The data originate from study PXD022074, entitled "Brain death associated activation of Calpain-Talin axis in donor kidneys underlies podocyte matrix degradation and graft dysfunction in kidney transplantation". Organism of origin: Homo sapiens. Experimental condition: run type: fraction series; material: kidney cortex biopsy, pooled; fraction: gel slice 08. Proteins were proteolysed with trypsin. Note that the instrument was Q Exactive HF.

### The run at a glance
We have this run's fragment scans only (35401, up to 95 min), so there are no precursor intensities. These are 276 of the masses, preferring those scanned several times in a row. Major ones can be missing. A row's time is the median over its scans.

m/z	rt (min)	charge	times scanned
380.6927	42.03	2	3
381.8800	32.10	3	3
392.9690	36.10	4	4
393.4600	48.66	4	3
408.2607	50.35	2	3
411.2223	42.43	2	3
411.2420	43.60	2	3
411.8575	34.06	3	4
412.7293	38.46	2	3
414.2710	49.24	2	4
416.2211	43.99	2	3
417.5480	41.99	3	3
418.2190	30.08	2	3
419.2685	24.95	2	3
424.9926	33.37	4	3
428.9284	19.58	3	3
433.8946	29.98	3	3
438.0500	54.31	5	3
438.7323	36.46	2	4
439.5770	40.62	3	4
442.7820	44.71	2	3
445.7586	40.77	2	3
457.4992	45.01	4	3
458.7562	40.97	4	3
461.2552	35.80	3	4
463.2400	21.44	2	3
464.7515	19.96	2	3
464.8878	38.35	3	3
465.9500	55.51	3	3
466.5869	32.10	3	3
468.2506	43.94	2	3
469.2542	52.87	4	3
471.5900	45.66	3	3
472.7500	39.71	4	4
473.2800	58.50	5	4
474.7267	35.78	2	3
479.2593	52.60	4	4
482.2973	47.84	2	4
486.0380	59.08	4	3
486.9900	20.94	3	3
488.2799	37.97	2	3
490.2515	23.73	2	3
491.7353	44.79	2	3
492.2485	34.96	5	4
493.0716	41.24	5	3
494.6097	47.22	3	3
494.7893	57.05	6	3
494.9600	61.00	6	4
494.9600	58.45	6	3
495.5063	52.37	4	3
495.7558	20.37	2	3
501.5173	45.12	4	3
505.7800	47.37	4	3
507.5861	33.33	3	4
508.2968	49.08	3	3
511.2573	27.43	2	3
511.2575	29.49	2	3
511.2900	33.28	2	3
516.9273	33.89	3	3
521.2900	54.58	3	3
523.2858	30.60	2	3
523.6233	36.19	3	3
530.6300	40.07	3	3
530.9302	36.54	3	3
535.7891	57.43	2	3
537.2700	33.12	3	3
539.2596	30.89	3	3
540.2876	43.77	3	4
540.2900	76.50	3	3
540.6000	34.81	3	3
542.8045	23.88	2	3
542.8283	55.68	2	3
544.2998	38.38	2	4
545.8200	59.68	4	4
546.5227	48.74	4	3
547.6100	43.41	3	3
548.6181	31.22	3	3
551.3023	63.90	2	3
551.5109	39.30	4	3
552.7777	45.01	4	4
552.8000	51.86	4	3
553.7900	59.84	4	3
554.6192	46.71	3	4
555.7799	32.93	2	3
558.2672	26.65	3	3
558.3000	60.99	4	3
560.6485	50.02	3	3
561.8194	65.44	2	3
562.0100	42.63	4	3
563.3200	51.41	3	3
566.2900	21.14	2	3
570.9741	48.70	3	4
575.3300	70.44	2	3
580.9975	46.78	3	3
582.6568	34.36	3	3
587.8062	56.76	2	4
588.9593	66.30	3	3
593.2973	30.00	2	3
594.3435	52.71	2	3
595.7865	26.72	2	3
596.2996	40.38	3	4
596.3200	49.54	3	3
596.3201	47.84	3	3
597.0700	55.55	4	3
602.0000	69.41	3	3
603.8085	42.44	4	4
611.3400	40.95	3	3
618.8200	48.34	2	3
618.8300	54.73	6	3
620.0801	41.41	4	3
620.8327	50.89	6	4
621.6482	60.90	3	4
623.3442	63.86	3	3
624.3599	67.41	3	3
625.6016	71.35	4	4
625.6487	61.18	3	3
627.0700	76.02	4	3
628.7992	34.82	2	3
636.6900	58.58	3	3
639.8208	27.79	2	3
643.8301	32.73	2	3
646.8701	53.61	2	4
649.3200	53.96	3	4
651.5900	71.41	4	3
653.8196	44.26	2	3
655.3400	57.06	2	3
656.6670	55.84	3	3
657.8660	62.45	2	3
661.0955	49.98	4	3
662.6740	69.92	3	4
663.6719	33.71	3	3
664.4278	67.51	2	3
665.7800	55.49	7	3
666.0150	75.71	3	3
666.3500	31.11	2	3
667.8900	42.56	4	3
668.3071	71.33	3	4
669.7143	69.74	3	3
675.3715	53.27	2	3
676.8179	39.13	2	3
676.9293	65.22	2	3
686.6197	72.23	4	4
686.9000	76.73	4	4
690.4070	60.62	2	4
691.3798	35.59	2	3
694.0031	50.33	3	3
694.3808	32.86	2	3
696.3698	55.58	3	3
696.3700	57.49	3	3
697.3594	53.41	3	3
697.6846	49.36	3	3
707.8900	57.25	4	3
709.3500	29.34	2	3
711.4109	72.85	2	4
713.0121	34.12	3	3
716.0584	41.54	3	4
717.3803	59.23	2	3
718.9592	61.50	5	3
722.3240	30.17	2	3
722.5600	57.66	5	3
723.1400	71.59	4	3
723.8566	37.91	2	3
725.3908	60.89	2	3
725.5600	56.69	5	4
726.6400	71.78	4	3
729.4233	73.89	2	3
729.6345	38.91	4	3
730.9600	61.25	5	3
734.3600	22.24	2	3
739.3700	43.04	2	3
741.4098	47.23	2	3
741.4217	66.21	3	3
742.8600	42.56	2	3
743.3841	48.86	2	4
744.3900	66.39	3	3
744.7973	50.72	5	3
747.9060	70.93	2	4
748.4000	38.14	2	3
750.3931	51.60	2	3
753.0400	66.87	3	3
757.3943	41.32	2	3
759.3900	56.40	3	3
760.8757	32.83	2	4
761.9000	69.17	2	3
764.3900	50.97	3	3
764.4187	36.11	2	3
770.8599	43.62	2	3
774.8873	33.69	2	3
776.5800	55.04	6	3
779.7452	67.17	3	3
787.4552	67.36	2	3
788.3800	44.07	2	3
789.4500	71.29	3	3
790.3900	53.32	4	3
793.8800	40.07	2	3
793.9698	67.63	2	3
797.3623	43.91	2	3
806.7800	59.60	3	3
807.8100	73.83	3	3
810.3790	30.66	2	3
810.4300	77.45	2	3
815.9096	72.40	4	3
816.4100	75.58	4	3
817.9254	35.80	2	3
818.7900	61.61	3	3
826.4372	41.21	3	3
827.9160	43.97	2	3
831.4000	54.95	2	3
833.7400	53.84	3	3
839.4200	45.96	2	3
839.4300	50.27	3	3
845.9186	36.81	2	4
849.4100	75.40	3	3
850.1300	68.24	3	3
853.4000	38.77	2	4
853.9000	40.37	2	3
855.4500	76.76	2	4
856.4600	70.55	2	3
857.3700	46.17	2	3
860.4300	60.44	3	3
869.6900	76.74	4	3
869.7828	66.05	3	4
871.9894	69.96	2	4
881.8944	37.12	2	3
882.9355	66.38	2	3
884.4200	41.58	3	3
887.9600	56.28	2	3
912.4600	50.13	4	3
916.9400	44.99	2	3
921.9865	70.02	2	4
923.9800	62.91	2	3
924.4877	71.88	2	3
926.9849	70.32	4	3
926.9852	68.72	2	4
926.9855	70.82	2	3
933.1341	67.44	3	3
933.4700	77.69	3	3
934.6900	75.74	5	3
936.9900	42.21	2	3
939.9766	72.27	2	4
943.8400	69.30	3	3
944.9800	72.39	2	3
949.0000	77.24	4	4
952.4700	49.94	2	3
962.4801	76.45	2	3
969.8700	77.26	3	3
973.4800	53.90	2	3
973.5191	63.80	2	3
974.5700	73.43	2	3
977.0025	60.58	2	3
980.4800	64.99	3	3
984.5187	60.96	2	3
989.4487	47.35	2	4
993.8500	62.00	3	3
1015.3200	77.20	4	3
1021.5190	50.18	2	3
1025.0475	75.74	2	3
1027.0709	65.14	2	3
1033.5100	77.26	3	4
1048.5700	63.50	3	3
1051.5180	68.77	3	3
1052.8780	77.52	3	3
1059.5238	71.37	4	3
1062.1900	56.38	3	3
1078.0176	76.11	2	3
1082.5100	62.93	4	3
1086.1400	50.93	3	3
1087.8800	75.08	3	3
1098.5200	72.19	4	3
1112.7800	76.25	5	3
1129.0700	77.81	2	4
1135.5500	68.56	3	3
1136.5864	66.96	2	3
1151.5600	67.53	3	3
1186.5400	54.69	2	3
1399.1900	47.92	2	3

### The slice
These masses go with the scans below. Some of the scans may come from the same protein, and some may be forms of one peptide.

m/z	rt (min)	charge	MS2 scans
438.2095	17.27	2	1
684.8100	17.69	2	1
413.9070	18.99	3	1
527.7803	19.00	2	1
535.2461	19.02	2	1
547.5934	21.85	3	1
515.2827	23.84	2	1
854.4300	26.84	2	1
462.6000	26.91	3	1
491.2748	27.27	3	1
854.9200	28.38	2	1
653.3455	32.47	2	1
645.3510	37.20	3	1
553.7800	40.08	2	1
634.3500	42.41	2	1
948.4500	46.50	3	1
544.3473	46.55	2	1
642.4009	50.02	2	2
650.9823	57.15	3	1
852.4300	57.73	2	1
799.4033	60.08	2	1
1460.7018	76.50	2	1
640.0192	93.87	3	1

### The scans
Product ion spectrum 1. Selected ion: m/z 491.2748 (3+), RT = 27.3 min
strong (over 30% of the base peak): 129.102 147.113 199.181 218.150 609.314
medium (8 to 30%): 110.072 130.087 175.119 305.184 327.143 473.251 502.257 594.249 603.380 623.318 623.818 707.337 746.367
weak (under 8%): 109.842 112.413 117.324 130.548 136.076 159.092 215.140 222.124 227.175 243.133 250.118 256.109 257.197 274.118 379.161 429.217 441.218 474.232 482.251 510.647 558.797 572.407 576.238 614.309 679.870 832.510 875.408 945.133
Rank 1: LIELKEHPAHER
Estimated probability: 90%
Labelled peaks: {"609.314": "y5", "199.181": "a2", "110.072": "immonium H", "746.367": "y6", "175.119": "y1", "623.818": "y10^2 M+1", "502.257": "y8^2", "623.318": "y10^2", "558.797": "y9^2", "227.175": "b2", "614.309": "y10-H2O^2", "875.408": "y7", "441.218": "y3"}

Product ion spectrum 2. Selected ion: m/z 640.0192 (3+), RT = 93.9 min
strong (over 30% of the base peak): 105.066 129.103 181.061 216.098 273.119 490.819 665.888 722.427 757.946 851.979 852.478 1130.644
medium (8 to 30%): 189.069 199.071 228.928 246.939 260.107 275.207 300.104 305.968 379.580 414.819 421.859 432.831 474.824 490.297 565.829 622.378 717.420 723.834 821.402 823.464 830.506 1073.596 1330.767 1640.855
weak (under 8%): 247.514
Rank 1: SQGMALSLGDKINLSQKK
Estimated probability: 99%
Labelled peaks: {"216.098": "b2", "852.478": "y16^2 M+1", "129.103": "y1-H2O", "851.979": "y16^2", "665.888": "y12^2", "757.946": "y14^2", "1130.644": "y10", "273.119": "b3", "722.427": "y13^2", "260.107": "int(GMA)", "717.420": "y6", "490.297": "y4", "823.464": "y15^2", "1330.767": "y12", "830.506": "y7", "189.069": "int(GM)", "622.378": "y11^2", "275.207": "y2", "565.829": "y10^2", "199.071": "b2-NH3"}

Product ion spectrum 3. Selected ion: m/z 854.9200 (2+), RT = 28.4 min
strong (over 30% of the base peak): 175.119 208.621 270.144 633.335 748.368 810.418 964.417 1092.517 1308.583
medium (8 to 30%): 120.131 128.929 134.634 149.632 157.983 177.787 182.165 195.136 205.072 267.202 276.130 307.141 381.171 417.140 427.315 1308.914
Rank 1: LSSISEKSEN(+0.98)GGSGSLR
Estimated probability: 90%
Labelled peaks: {"964.417": "y10", "633.335": "y7", "270.144": "b3-H2O", "1308.583": "y13", "175.119": "y1", "748.368": "y8", "1092.517": "y11"}

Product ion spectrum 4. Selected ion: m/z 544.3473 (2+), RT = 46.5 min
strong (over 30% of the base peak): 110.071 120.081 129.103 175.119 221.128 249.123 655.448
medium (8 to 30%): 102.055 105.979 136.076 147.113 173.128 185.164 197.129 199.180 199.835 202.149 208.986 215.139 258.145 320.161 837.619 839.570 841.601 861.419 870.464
Rank 1: TFALPGIIKK
Estimated probability: 90%
Labelled peaks: {"120.081": "immonium F", "129.103": "y1-H2O", "221.128": "a2", "249.123": "b2", "655.448": "y6", "839.570": "y8", "320.161": "b3", "147.113": "y1"}

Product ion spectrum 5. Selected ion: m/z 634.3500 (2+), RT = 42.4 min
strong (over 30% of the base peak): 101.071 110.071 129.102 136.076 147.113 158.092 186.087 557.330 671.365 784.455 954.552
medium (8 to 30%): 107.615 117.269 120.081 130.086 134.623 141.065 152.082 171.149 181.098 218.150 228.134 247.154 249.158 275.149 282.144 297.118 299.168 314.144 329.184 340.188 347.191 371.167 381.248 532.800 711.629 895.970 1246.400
Rank 1: NAQGIINPIEAK
Estimated probability: 90%
Labelled peaks: {"129.102": "y1-H2O", "557.330": "y5", "784.455": "y7", "158.092": "a2", "954.552": "y9", "147.113": "y1", "671.365": "y6", "186.087": "b2", "101.071": "immonium Q", "218.150": "y2", "314.144": "b3", "371.167": "b4", "130.086": "y1-NH3", "340.188": "int(PIE)", "297.118": "b3-NH3", "347.191": "y3", "299.168": "int(QGI)", "228.134": "int(IN)", "329.184": "y3-H2O"}

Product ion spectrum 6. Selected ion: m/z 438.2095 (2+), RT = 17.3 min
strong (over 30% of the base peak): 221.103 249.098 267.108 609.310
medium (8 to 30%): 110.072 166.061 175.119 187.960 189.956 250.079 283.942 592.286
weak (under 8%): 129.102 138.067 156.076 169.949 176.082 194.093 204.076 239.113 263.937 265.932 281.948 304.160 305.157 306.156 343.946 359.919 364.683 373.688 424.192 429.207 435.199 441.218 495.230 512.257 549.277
Against scan 1, the neutral mass is about 596.40 Da lighter. Recurring here: that scan's y1, y3 and y5.
Rank 1: EHPAHER
Estimated probability: 99%
Labelled peaks: {"609.310": "y5", "249.098": "b2-H2O", "267.108": "b2", "110.072": "immonium H", "175.119": "y1", "592.286": "y5-NH3", "305.157": "y5^2", "239.113": "a2", "512.257": "y4", "441.218": "y3", "424.192": "y3-NH3", "435.199": "b4", "429.207": "parent-H2O^2", "306.156": "int(HPA)", "364.683": "y6-H2O^2", "304.160": "y2", "495.230": "y4-NH3", "373.688": "y6^2"}

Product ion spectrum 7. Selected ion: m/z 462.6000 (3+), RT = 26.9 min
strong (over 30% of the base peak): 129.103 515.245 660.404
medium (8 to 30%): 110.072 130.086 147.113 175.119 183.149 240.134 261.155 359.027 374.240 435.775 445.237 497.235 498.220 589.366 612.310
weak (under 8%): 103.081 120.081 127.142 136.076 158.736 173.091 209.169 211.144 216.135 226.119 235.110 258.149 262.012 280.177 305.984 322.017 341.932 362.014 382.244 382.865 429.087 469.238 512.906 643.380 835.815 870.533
Rank 1: KEAADPLASKLNK selected as M+1
Estimated probability: 99%
Labelled peaks: {"129.103": "y1-H2O", "515.245": "b5", "660.404": "y6", "497.235": "b5-H2O", "435.775": "y8^2", "147.113": "y1", "589.366": "y5", "498.220": "b5-NH3", "261.155": "y2", "374.240": "y3", "183.149": "int(PL-CO)", "130.086": "y1-NH3", "240.134": "b2-H2O", "211.144": "int(PL)", "643.380": "y6-NH3", "870.533": "y8", "216.135": "int(SK)", "258.149": "b2"}

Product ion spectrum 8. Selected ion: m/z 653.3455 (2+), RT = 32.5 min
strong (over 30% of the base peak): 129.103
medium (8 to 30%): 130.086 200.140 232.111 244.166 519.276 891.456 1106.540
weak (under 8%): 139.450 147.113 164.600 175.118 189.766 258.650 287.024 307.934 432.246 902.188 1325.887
Rank 1: AKSQGMALSLGDK
Estimated probability: 90%
Labelled peaks: {"129.103": "y1-H2O", "200.140": "b2", "1106.540": "y11", "519.276": "y5", "891.456": "y9", "130.086": "y1-NH3", "147.113": "y1", "432.246": "y4"}

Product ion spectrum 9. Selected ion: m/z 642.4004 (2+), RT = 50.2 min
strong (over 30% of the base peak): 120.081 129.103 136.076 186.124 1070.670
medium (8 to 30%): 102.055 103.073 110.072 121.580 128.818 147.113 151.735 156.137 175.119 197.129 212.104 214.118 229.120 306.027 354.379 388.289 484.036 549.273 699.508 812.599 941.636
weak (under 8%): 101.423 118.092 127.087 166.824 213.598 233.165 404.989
Rank 1: NVEELVIVLKK
Estimated probability: 99%
Labelled peaks: {"186.124": "a2", "129.103": "y1-H2O", "1070.670": "y9", "941.636": "y8", "699.508": "y6", "214.118": "b2", "102.055": "immonium E", "812.599": "y7", "147.113": "y1", "388.289": "y3"}

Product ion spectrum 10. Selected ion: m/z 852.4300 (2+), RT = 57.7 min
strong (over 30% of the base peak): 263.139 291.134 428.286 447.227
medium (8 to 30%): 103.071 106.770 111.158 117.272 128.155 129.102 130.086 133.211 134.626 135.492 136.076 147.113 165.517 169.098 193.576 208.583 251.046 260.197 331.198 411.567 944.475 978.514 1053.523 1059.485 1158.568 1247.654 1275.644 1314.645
Rank 1: no confident match

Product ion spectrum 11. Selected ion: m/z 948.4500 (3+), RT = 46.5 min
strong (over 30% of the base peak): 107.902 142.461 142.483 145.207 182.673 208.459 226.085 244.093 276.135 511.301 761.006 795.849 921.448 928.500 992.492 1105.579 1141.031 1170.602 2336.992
Rank 1: NEMNC(+57.02)KEDQFQLSLLAAM(+15.99)GNTQRK selected as M+1
Estimated probability: 50%
Labelled peaks: {"992.492": "y9", "921.448": "y8", "928.500": "y9-CH4SO", "244.093": "b2", "226.085": "b2-H2O", "1105.579": "y10"}

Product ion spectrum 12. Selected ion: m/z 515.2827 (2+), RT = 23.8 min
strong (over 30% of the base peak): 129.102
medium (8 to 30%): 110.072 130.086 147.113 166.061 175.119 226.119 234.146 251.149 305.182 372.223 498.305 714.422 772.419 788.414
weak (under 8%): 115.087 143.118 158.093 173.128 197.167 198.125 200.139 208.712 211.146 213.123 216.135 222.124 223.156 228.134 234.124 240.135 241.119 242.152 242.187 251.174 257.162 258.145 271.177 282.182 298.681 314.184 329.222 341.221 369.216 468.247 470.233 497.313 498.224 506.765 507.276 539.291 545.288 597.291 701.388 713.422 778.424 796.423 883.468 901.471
Rank 1: KEAADPLASK
Estimated probability: 99%
Labelled peaks: {"129.102": "y1-H2O", "147.113": "y1", "772.419": "y8", "234.146": "y2", "305.182": "y3", "130.086": "y1-NH3", "778.424": "b8-H2O", "701.388": "y7", "240.135": "b2-H2O", "901.471": "y9", "497.313": "y5-H2O", "282.182": "int(PLA)", "258.145": "b2", "369.216": "int(PLAS)", "498.224": "b5-NH3", "241.119": "b2-NH3", "506.765": "parent-NH3^2", "216.135": "y2-H2O", "883.468": "b9", "796.423": "b8"}

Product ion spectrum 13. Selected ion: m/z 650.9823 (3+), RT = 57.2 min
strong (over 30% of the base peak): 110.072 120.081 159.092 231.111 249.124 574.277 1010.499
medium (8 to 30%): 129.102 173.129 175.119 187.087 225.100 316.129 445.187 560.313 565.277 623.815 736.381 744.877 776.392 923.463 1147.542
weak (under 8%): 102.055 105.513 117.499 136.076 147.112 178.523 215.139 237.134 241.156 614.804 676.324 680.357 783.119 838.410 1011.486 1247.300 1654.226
Rank 1: EFWEIVHSFTDEQKR
Estimated probability: 99%
Labelled peaks: {"159.092": "immonium W", "1010.499": "y8", "249.124": "a2", "110.072": "immonium H", "574.277": "y9^2", "120.081": "immonium F", "316.129": "int(WE)", "175.119": "y1", "923.463": "y7", "1147.542": "y9", "744.877": "y12^2", "565.277": "y9-H2O^2", "445.187": "b3-H2O", "225.100": "int(HS)", "623.815": "y10^2", "560.313": "y4", "776.392": "y6", "680.357": "y11^2", "237.134": "int(VH)", "614.804": "y10-H2O^2", "102.055": "a1"}

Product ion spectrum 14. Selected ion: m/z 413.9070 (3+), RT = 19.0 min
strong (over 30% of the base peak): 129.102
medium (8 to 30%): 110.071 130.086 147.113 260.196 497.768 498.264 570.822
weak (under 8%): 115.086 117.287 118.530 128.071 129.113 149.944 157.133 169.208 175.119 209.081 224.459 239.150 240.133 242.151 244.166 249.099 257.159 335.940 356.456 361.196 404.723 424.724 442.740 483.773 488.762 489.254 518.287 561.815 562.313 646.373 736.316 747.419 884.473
Rank 1: VKQHTKEELK
Estimated probability: 99%
Labelled peaks: {"129.102": "y1-H2O", "130.086": "y1-NH3", "147.113": "y1", "260.196": "y2", "498.264": "y8-NH3^2", "497.768": "y8-H2O^2", "570.822": "y9^2", "110.071": "immonium H", "884.473": "y7", "747.419": "y6", "442.740": "y7^2", "562.313": "y9-NH3^2", "257.159": "int(KQ)", "561.815": "y9-H2O^2", "518.287": "y4", "646.373": "y5"}

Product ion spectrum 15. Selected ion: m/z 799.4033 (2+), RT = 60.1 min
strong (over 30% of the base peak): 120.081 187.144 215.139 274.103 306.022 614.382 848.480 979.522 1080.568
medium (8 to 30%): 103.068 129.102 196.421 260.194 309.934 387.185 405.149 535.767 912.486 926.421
Rank 1: ITGDMTMSFPSGIIK
Estimated probability: 99%
Labelled peaks: {"614.382": "y6", "274.103": "int(TGD)", "215.139": "b2", "979.522": "y9", "848.480": "y8", "1080.568": "y10", "120.081": "immonium F", "187.144": "a2", "129.102": "y1-H2O", "260.194": "y2", "387.185": "b4"}

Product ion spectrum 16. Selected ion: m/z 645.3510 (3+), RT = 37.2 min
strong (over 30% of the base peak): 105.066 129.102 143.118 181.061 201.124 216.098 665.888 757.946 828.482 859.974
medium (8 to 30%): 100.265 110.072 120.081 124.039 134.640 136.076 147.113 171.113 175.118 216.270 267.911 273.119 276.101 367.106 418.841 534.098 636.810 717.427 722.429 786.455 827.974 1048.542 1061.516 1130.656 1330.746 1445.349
Relative to scan 2, this peptide measures about 16.00 Da heavier. Shared peaks include scan 2's b2, b3, y6, y10, y12^2, y13^2 and y14^2. Shifted by that mass, divided by the ion's charge: scan 2's y16^2 to 859.974.
Rank 1: SQGM(+15.99)ALSLGDKINLSQKK
Estimated probability: 90%
Labelled peaks: {"129.102": "y1-H2O", "665.888": "y12^2", "216.098": "b2", "859.974": "y16^2", "757.946": "y14^2", "828.482": "y16-CH4SO^2 M+1", "722.429": "y13^2", "827.974": "y16-CH4SO^2", "147.113": "y1", "273.119": "b3", "717.427": "y6", "276.101": "int(GM(+15.99)A)", "1130.656": "y10"}

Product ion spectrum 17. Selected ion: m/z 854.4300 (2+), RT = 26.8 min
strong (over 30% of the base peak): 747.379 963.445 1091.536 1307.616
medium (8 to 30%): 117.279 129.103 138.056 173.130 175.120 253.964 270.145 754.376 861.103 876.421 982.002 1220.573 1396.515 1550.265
Against scan 3, this peptide measures about 0.98 Da lighter. Recurring here: scan 3's y1. Moved by the same mass: that scan's y8 to 747.379, y10 to 963.445, y11 to 1091.536, y13 to 1307.616.
Rank 1: LSSISEKSENGGSGSLR
Estimated probability: 99%
Labelled peaks: {"963.445": "y10", "1307.616": "y13", "747.379": "y8", "1091.536": "y11", "876.421": "y9", "1220.573": "y12", "270.145": "b3-H2O", "754.376": "y15^2", "173.130": "a2", "175.120": "y1"}

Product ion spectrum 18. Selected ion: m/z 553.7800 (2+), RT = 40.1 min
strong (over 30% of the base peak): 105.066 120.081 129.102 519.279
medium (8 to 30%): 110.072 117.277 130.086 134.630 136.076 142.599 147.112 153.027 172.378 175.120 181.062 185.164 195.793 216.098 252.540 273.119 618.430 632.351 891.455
Against scan 8, the neutral mass is about 199.13 Da lighter. The peaks in common include that scan's y1, y5 and y9.
Rank 1: SQGMALSLGDK
Estimated probability: 99%
Labelled peaks: {"129.102": "y1-H2O", "519.279": "y5", "891.455": "y9", "130.086": "y1-NH3", "147.112": "y1", "273.119": "b3", "216.098": "b2", "632.351": "y6"}

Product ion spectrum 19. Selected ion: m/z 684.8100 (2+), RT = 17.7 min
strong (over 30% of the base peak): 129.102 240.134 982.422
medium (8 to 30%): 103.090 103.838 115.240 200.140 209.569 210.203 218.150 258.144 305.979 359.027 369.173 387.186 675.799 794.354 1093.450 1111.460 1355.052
Rank 1: EKESTGTDTSDAK
Estimated probability: 90%
Labelled peaks: {"129.102": "y1-H2O", "240.134": "b2-H2O", "982.422": "y10", "794.354": "y8", "675.799": "parent-H2O^2", "1111.460": "y11", "218.150": "y2", "1093.450": "y11-H2O", "369.173": "y7^2", "387.186": "b3", "200.140": "y2-H2O", "258.144": "b2"}

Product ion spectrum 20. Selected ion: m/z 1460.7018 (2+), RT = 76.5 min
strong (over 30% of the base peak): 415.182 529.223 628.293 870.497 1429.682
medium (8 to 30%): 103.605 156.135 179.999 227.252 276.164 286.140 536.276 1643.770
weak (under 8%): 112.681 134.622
Rank 1: (+42.01)-TAAENVC(+57.02)YTLINVPMDSEPPSEISLK
Estimated probability: 60%
Labelled peaks: {"870.497": "y8", "628.293": "b6", "1429.682": "y13", "529.223": "b5", "415.182": "b4", "286.140": "b3"}

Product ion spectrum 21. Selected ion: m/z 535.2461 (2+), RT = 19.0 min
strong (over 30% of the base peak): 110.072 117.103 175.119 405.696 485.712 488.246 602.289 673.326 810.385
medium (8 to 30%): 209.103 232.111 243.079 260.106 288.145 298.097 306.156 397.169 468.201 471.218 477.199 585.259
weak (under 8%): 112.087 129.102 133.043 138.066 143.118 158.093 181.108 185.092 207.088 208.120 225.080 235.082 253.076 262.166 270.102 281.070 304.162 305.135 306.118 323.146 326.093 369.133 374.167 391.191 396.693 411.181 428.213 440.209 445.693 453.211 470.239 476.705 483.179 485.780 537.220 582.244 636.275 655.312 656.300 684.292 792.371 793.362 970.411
Rank 1: VC(+57.02)HANPSER
Estimated probability: 99%
Labelled peaks: {"673.326": "y6", "405.696": "y7^2", "810.385": "y7", "110.072": "immonium H", "602.289": "y5", "488.246": "y4", "485.712": "y8^2", "175.119": "y1", "209.103": "int(HA)", "298.097": "int(C(+57.02)H)", "397.169": "b3", "471.218": "y4-NH3", "477.199": "y8-NH3^2", "232.111": "a2", "260.106": "b2", "585.259": "y5-NH3", "468.201": "b4", "181.108": "int(HA-CO)", "323.146": "int(HAN)", "369.133": "int(C(+57.02)HA)", "133.043": "immonium C(cam)", "970.411": "y8", "476.705": "y8-H2O^2", "582.244": "b5", "483.179": "int(C(+57.02)HAN)", "440.209": "a4", "270.102": "int(C(+57.02)H-CO)", "158.093": "y1-NH3", "391.191": "y3", "793.362": "y7-NH3", "470.239": "y4-H2O", "304.162": "y2", "656.300": "y6-NH3", "396.693": "y7-H2O^2", "112.087": "immonium R-NH3", "792.371": "y7-H2O", "185.092": "int(PS)", "655.312": "y6-H2O", "374.167": "y3-NH3"}

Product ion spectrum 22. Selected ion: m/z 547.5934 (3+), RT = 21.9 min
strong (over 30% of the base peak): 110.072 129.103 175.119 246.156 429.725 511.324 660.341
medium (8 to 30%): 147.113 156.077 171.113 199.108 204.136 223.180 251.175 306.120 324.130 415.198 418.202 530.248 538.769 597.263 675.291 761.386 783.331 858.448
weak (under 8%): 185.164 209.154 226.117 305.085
Rank 1: ADHSGSLDPTNKGDAR
Estimated probability: 90%
Labelled peaks: {"246.156": "y2", "110.072": "immonium H", "429.725": "y8^2", "175.119": "y1", "660.341": "y6", "418.202": "y4", "858.448": "y8", "783.331": "b8", "324.130": "b3", "199.108": "int(PT)", "761.386": "y7", "171.113": "int(PT-CO)", "306.120": "b3-H2O"}

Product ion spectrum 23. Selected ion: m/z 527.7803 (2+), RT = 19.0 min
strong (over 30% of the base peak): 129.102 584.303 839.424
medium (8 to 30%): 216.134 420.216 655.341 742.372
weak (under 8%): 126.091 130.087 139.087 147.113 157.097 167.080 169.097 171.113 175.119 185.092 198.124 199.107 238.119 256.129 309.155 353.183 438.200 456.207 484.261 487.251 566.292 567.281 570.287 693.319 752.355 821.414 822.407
Rank 1: SKPSAPPNEK
Estimated probability: 99%
Labelled peaks: {"129.102": "y1-H2O", "584.303": "y5", "839.424": "y8", "420.216": "y8^2", "216.134": "b2", "742.372": "y7", "655.341": "y6", "198.124": "b2-H2O", "238.119": "int(PSA-H2O)", "487.251": "y4", "185.092": "int(PS)", "147.113": "y1", "157.097": "int(PS-CO)", "256.129": "int(PSA)", "566.292": "y5-H2O", "167.080": "int(PS-H2O)", "438.200": "int(PPNE)", "567.281": "y5-NH3", "130.087": "y1-NH3", "821.414": "y8-H2O", "199.107": "b2-NH3", "353.183": "int(PSAP)", "309.155": "int(PPN)", "169.097": "int(AP)", "484.261": "y9^2"}

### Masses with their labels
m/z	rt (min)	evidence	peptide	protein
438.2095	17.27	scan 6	EHPAHER	COPB1
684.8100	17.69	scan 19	EKESTGTDTSDAK	GPRIN3
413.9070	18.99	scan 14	VKQHTKEELK	UBE3A
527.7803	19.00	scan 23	SKPSAPPNEK	FCHO2
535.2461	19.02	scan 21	VC(+57.02)HANPSER	COPB1
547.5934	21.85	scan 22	ADHSGSLDPTNKGDAR	GPRIN3
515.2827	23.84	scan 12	KEAADPLASK	COPB1
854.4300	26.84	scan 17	LSSISEKSENGGSGSLR	FCHO2
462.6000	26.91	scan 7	KEAADPLASKLNK selected as M+1	COPB1
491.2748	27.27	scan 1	LIELKEHPAHER	COPB1
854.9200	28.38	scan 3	LSSISEKSEN(+0.98)GGSGSLR	FCHO2
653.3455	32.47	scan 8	AKSQGMALSLGDK	COPB1
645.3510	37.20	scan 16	SQGM(+15.99)ALSLGDKINLSQKK	COPB1
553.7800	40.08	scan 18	SQGMALSLGDK	COPB1
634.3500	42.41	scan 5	NAQGIINPIEAK	TFIP11
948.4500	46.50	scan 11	NEMNC(+57.02)KEDQFQLSLLAAM(+15.99)GNTQRK selected as M+1 (uncertain)	COPB1, if the peptide is right
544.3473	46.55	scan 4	TFALPGIIKK	FCHO2
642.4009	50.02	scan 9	NVEELVIVLKK	COPB1
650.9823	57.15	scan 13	EFWEIVHSFTDEQKR	UBE3A
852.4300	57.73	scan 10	unknown	-
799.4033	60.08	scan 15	ITGDMTMSFPSGIIK	FCHO2
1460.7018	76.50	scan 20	(+42.01)-TAAENVC(+57.02)YTLINVPMDSEPPSEISLK (uncertain)	COPB1, if the peptide is right
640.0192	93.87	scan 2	SQGMALSLGDKINLSQKK	COPB1

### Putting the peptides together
- Scans 1, 2, 6, 7, 8, 9, 12, 16, 18 and 21: 9 peptides of Coatomer subunit beta (COPB1, P53618). These scans cover residues 234-242, 305-316, 352-362, 703-715 and 931-950 of its 953 residues. Scans 11 and 20 may belong here too.
- Scans 3, 4, 15, 17 and 23: 4 peptides of F-BAR domain only protein 2 (FCHO2, Q0JRZ9). These scans cover residues 289-298, 410-419, 569-583 and 738-754 of its 810 residues.
- Scans 13 and 14: 2 peptides of Ubiquitin-protein ligase E3A (UBE3A, Q05086). These scans cover residues 170-179 and 789-803 of its 875 residues.
- Scans 19 and 22: 2 peptides of G protein-regulated inducer of neurite outgrowth 3 (GPRIN3, Q6ZVF9). These scans cover residues 521-536 and 548-560 of its 776 residues.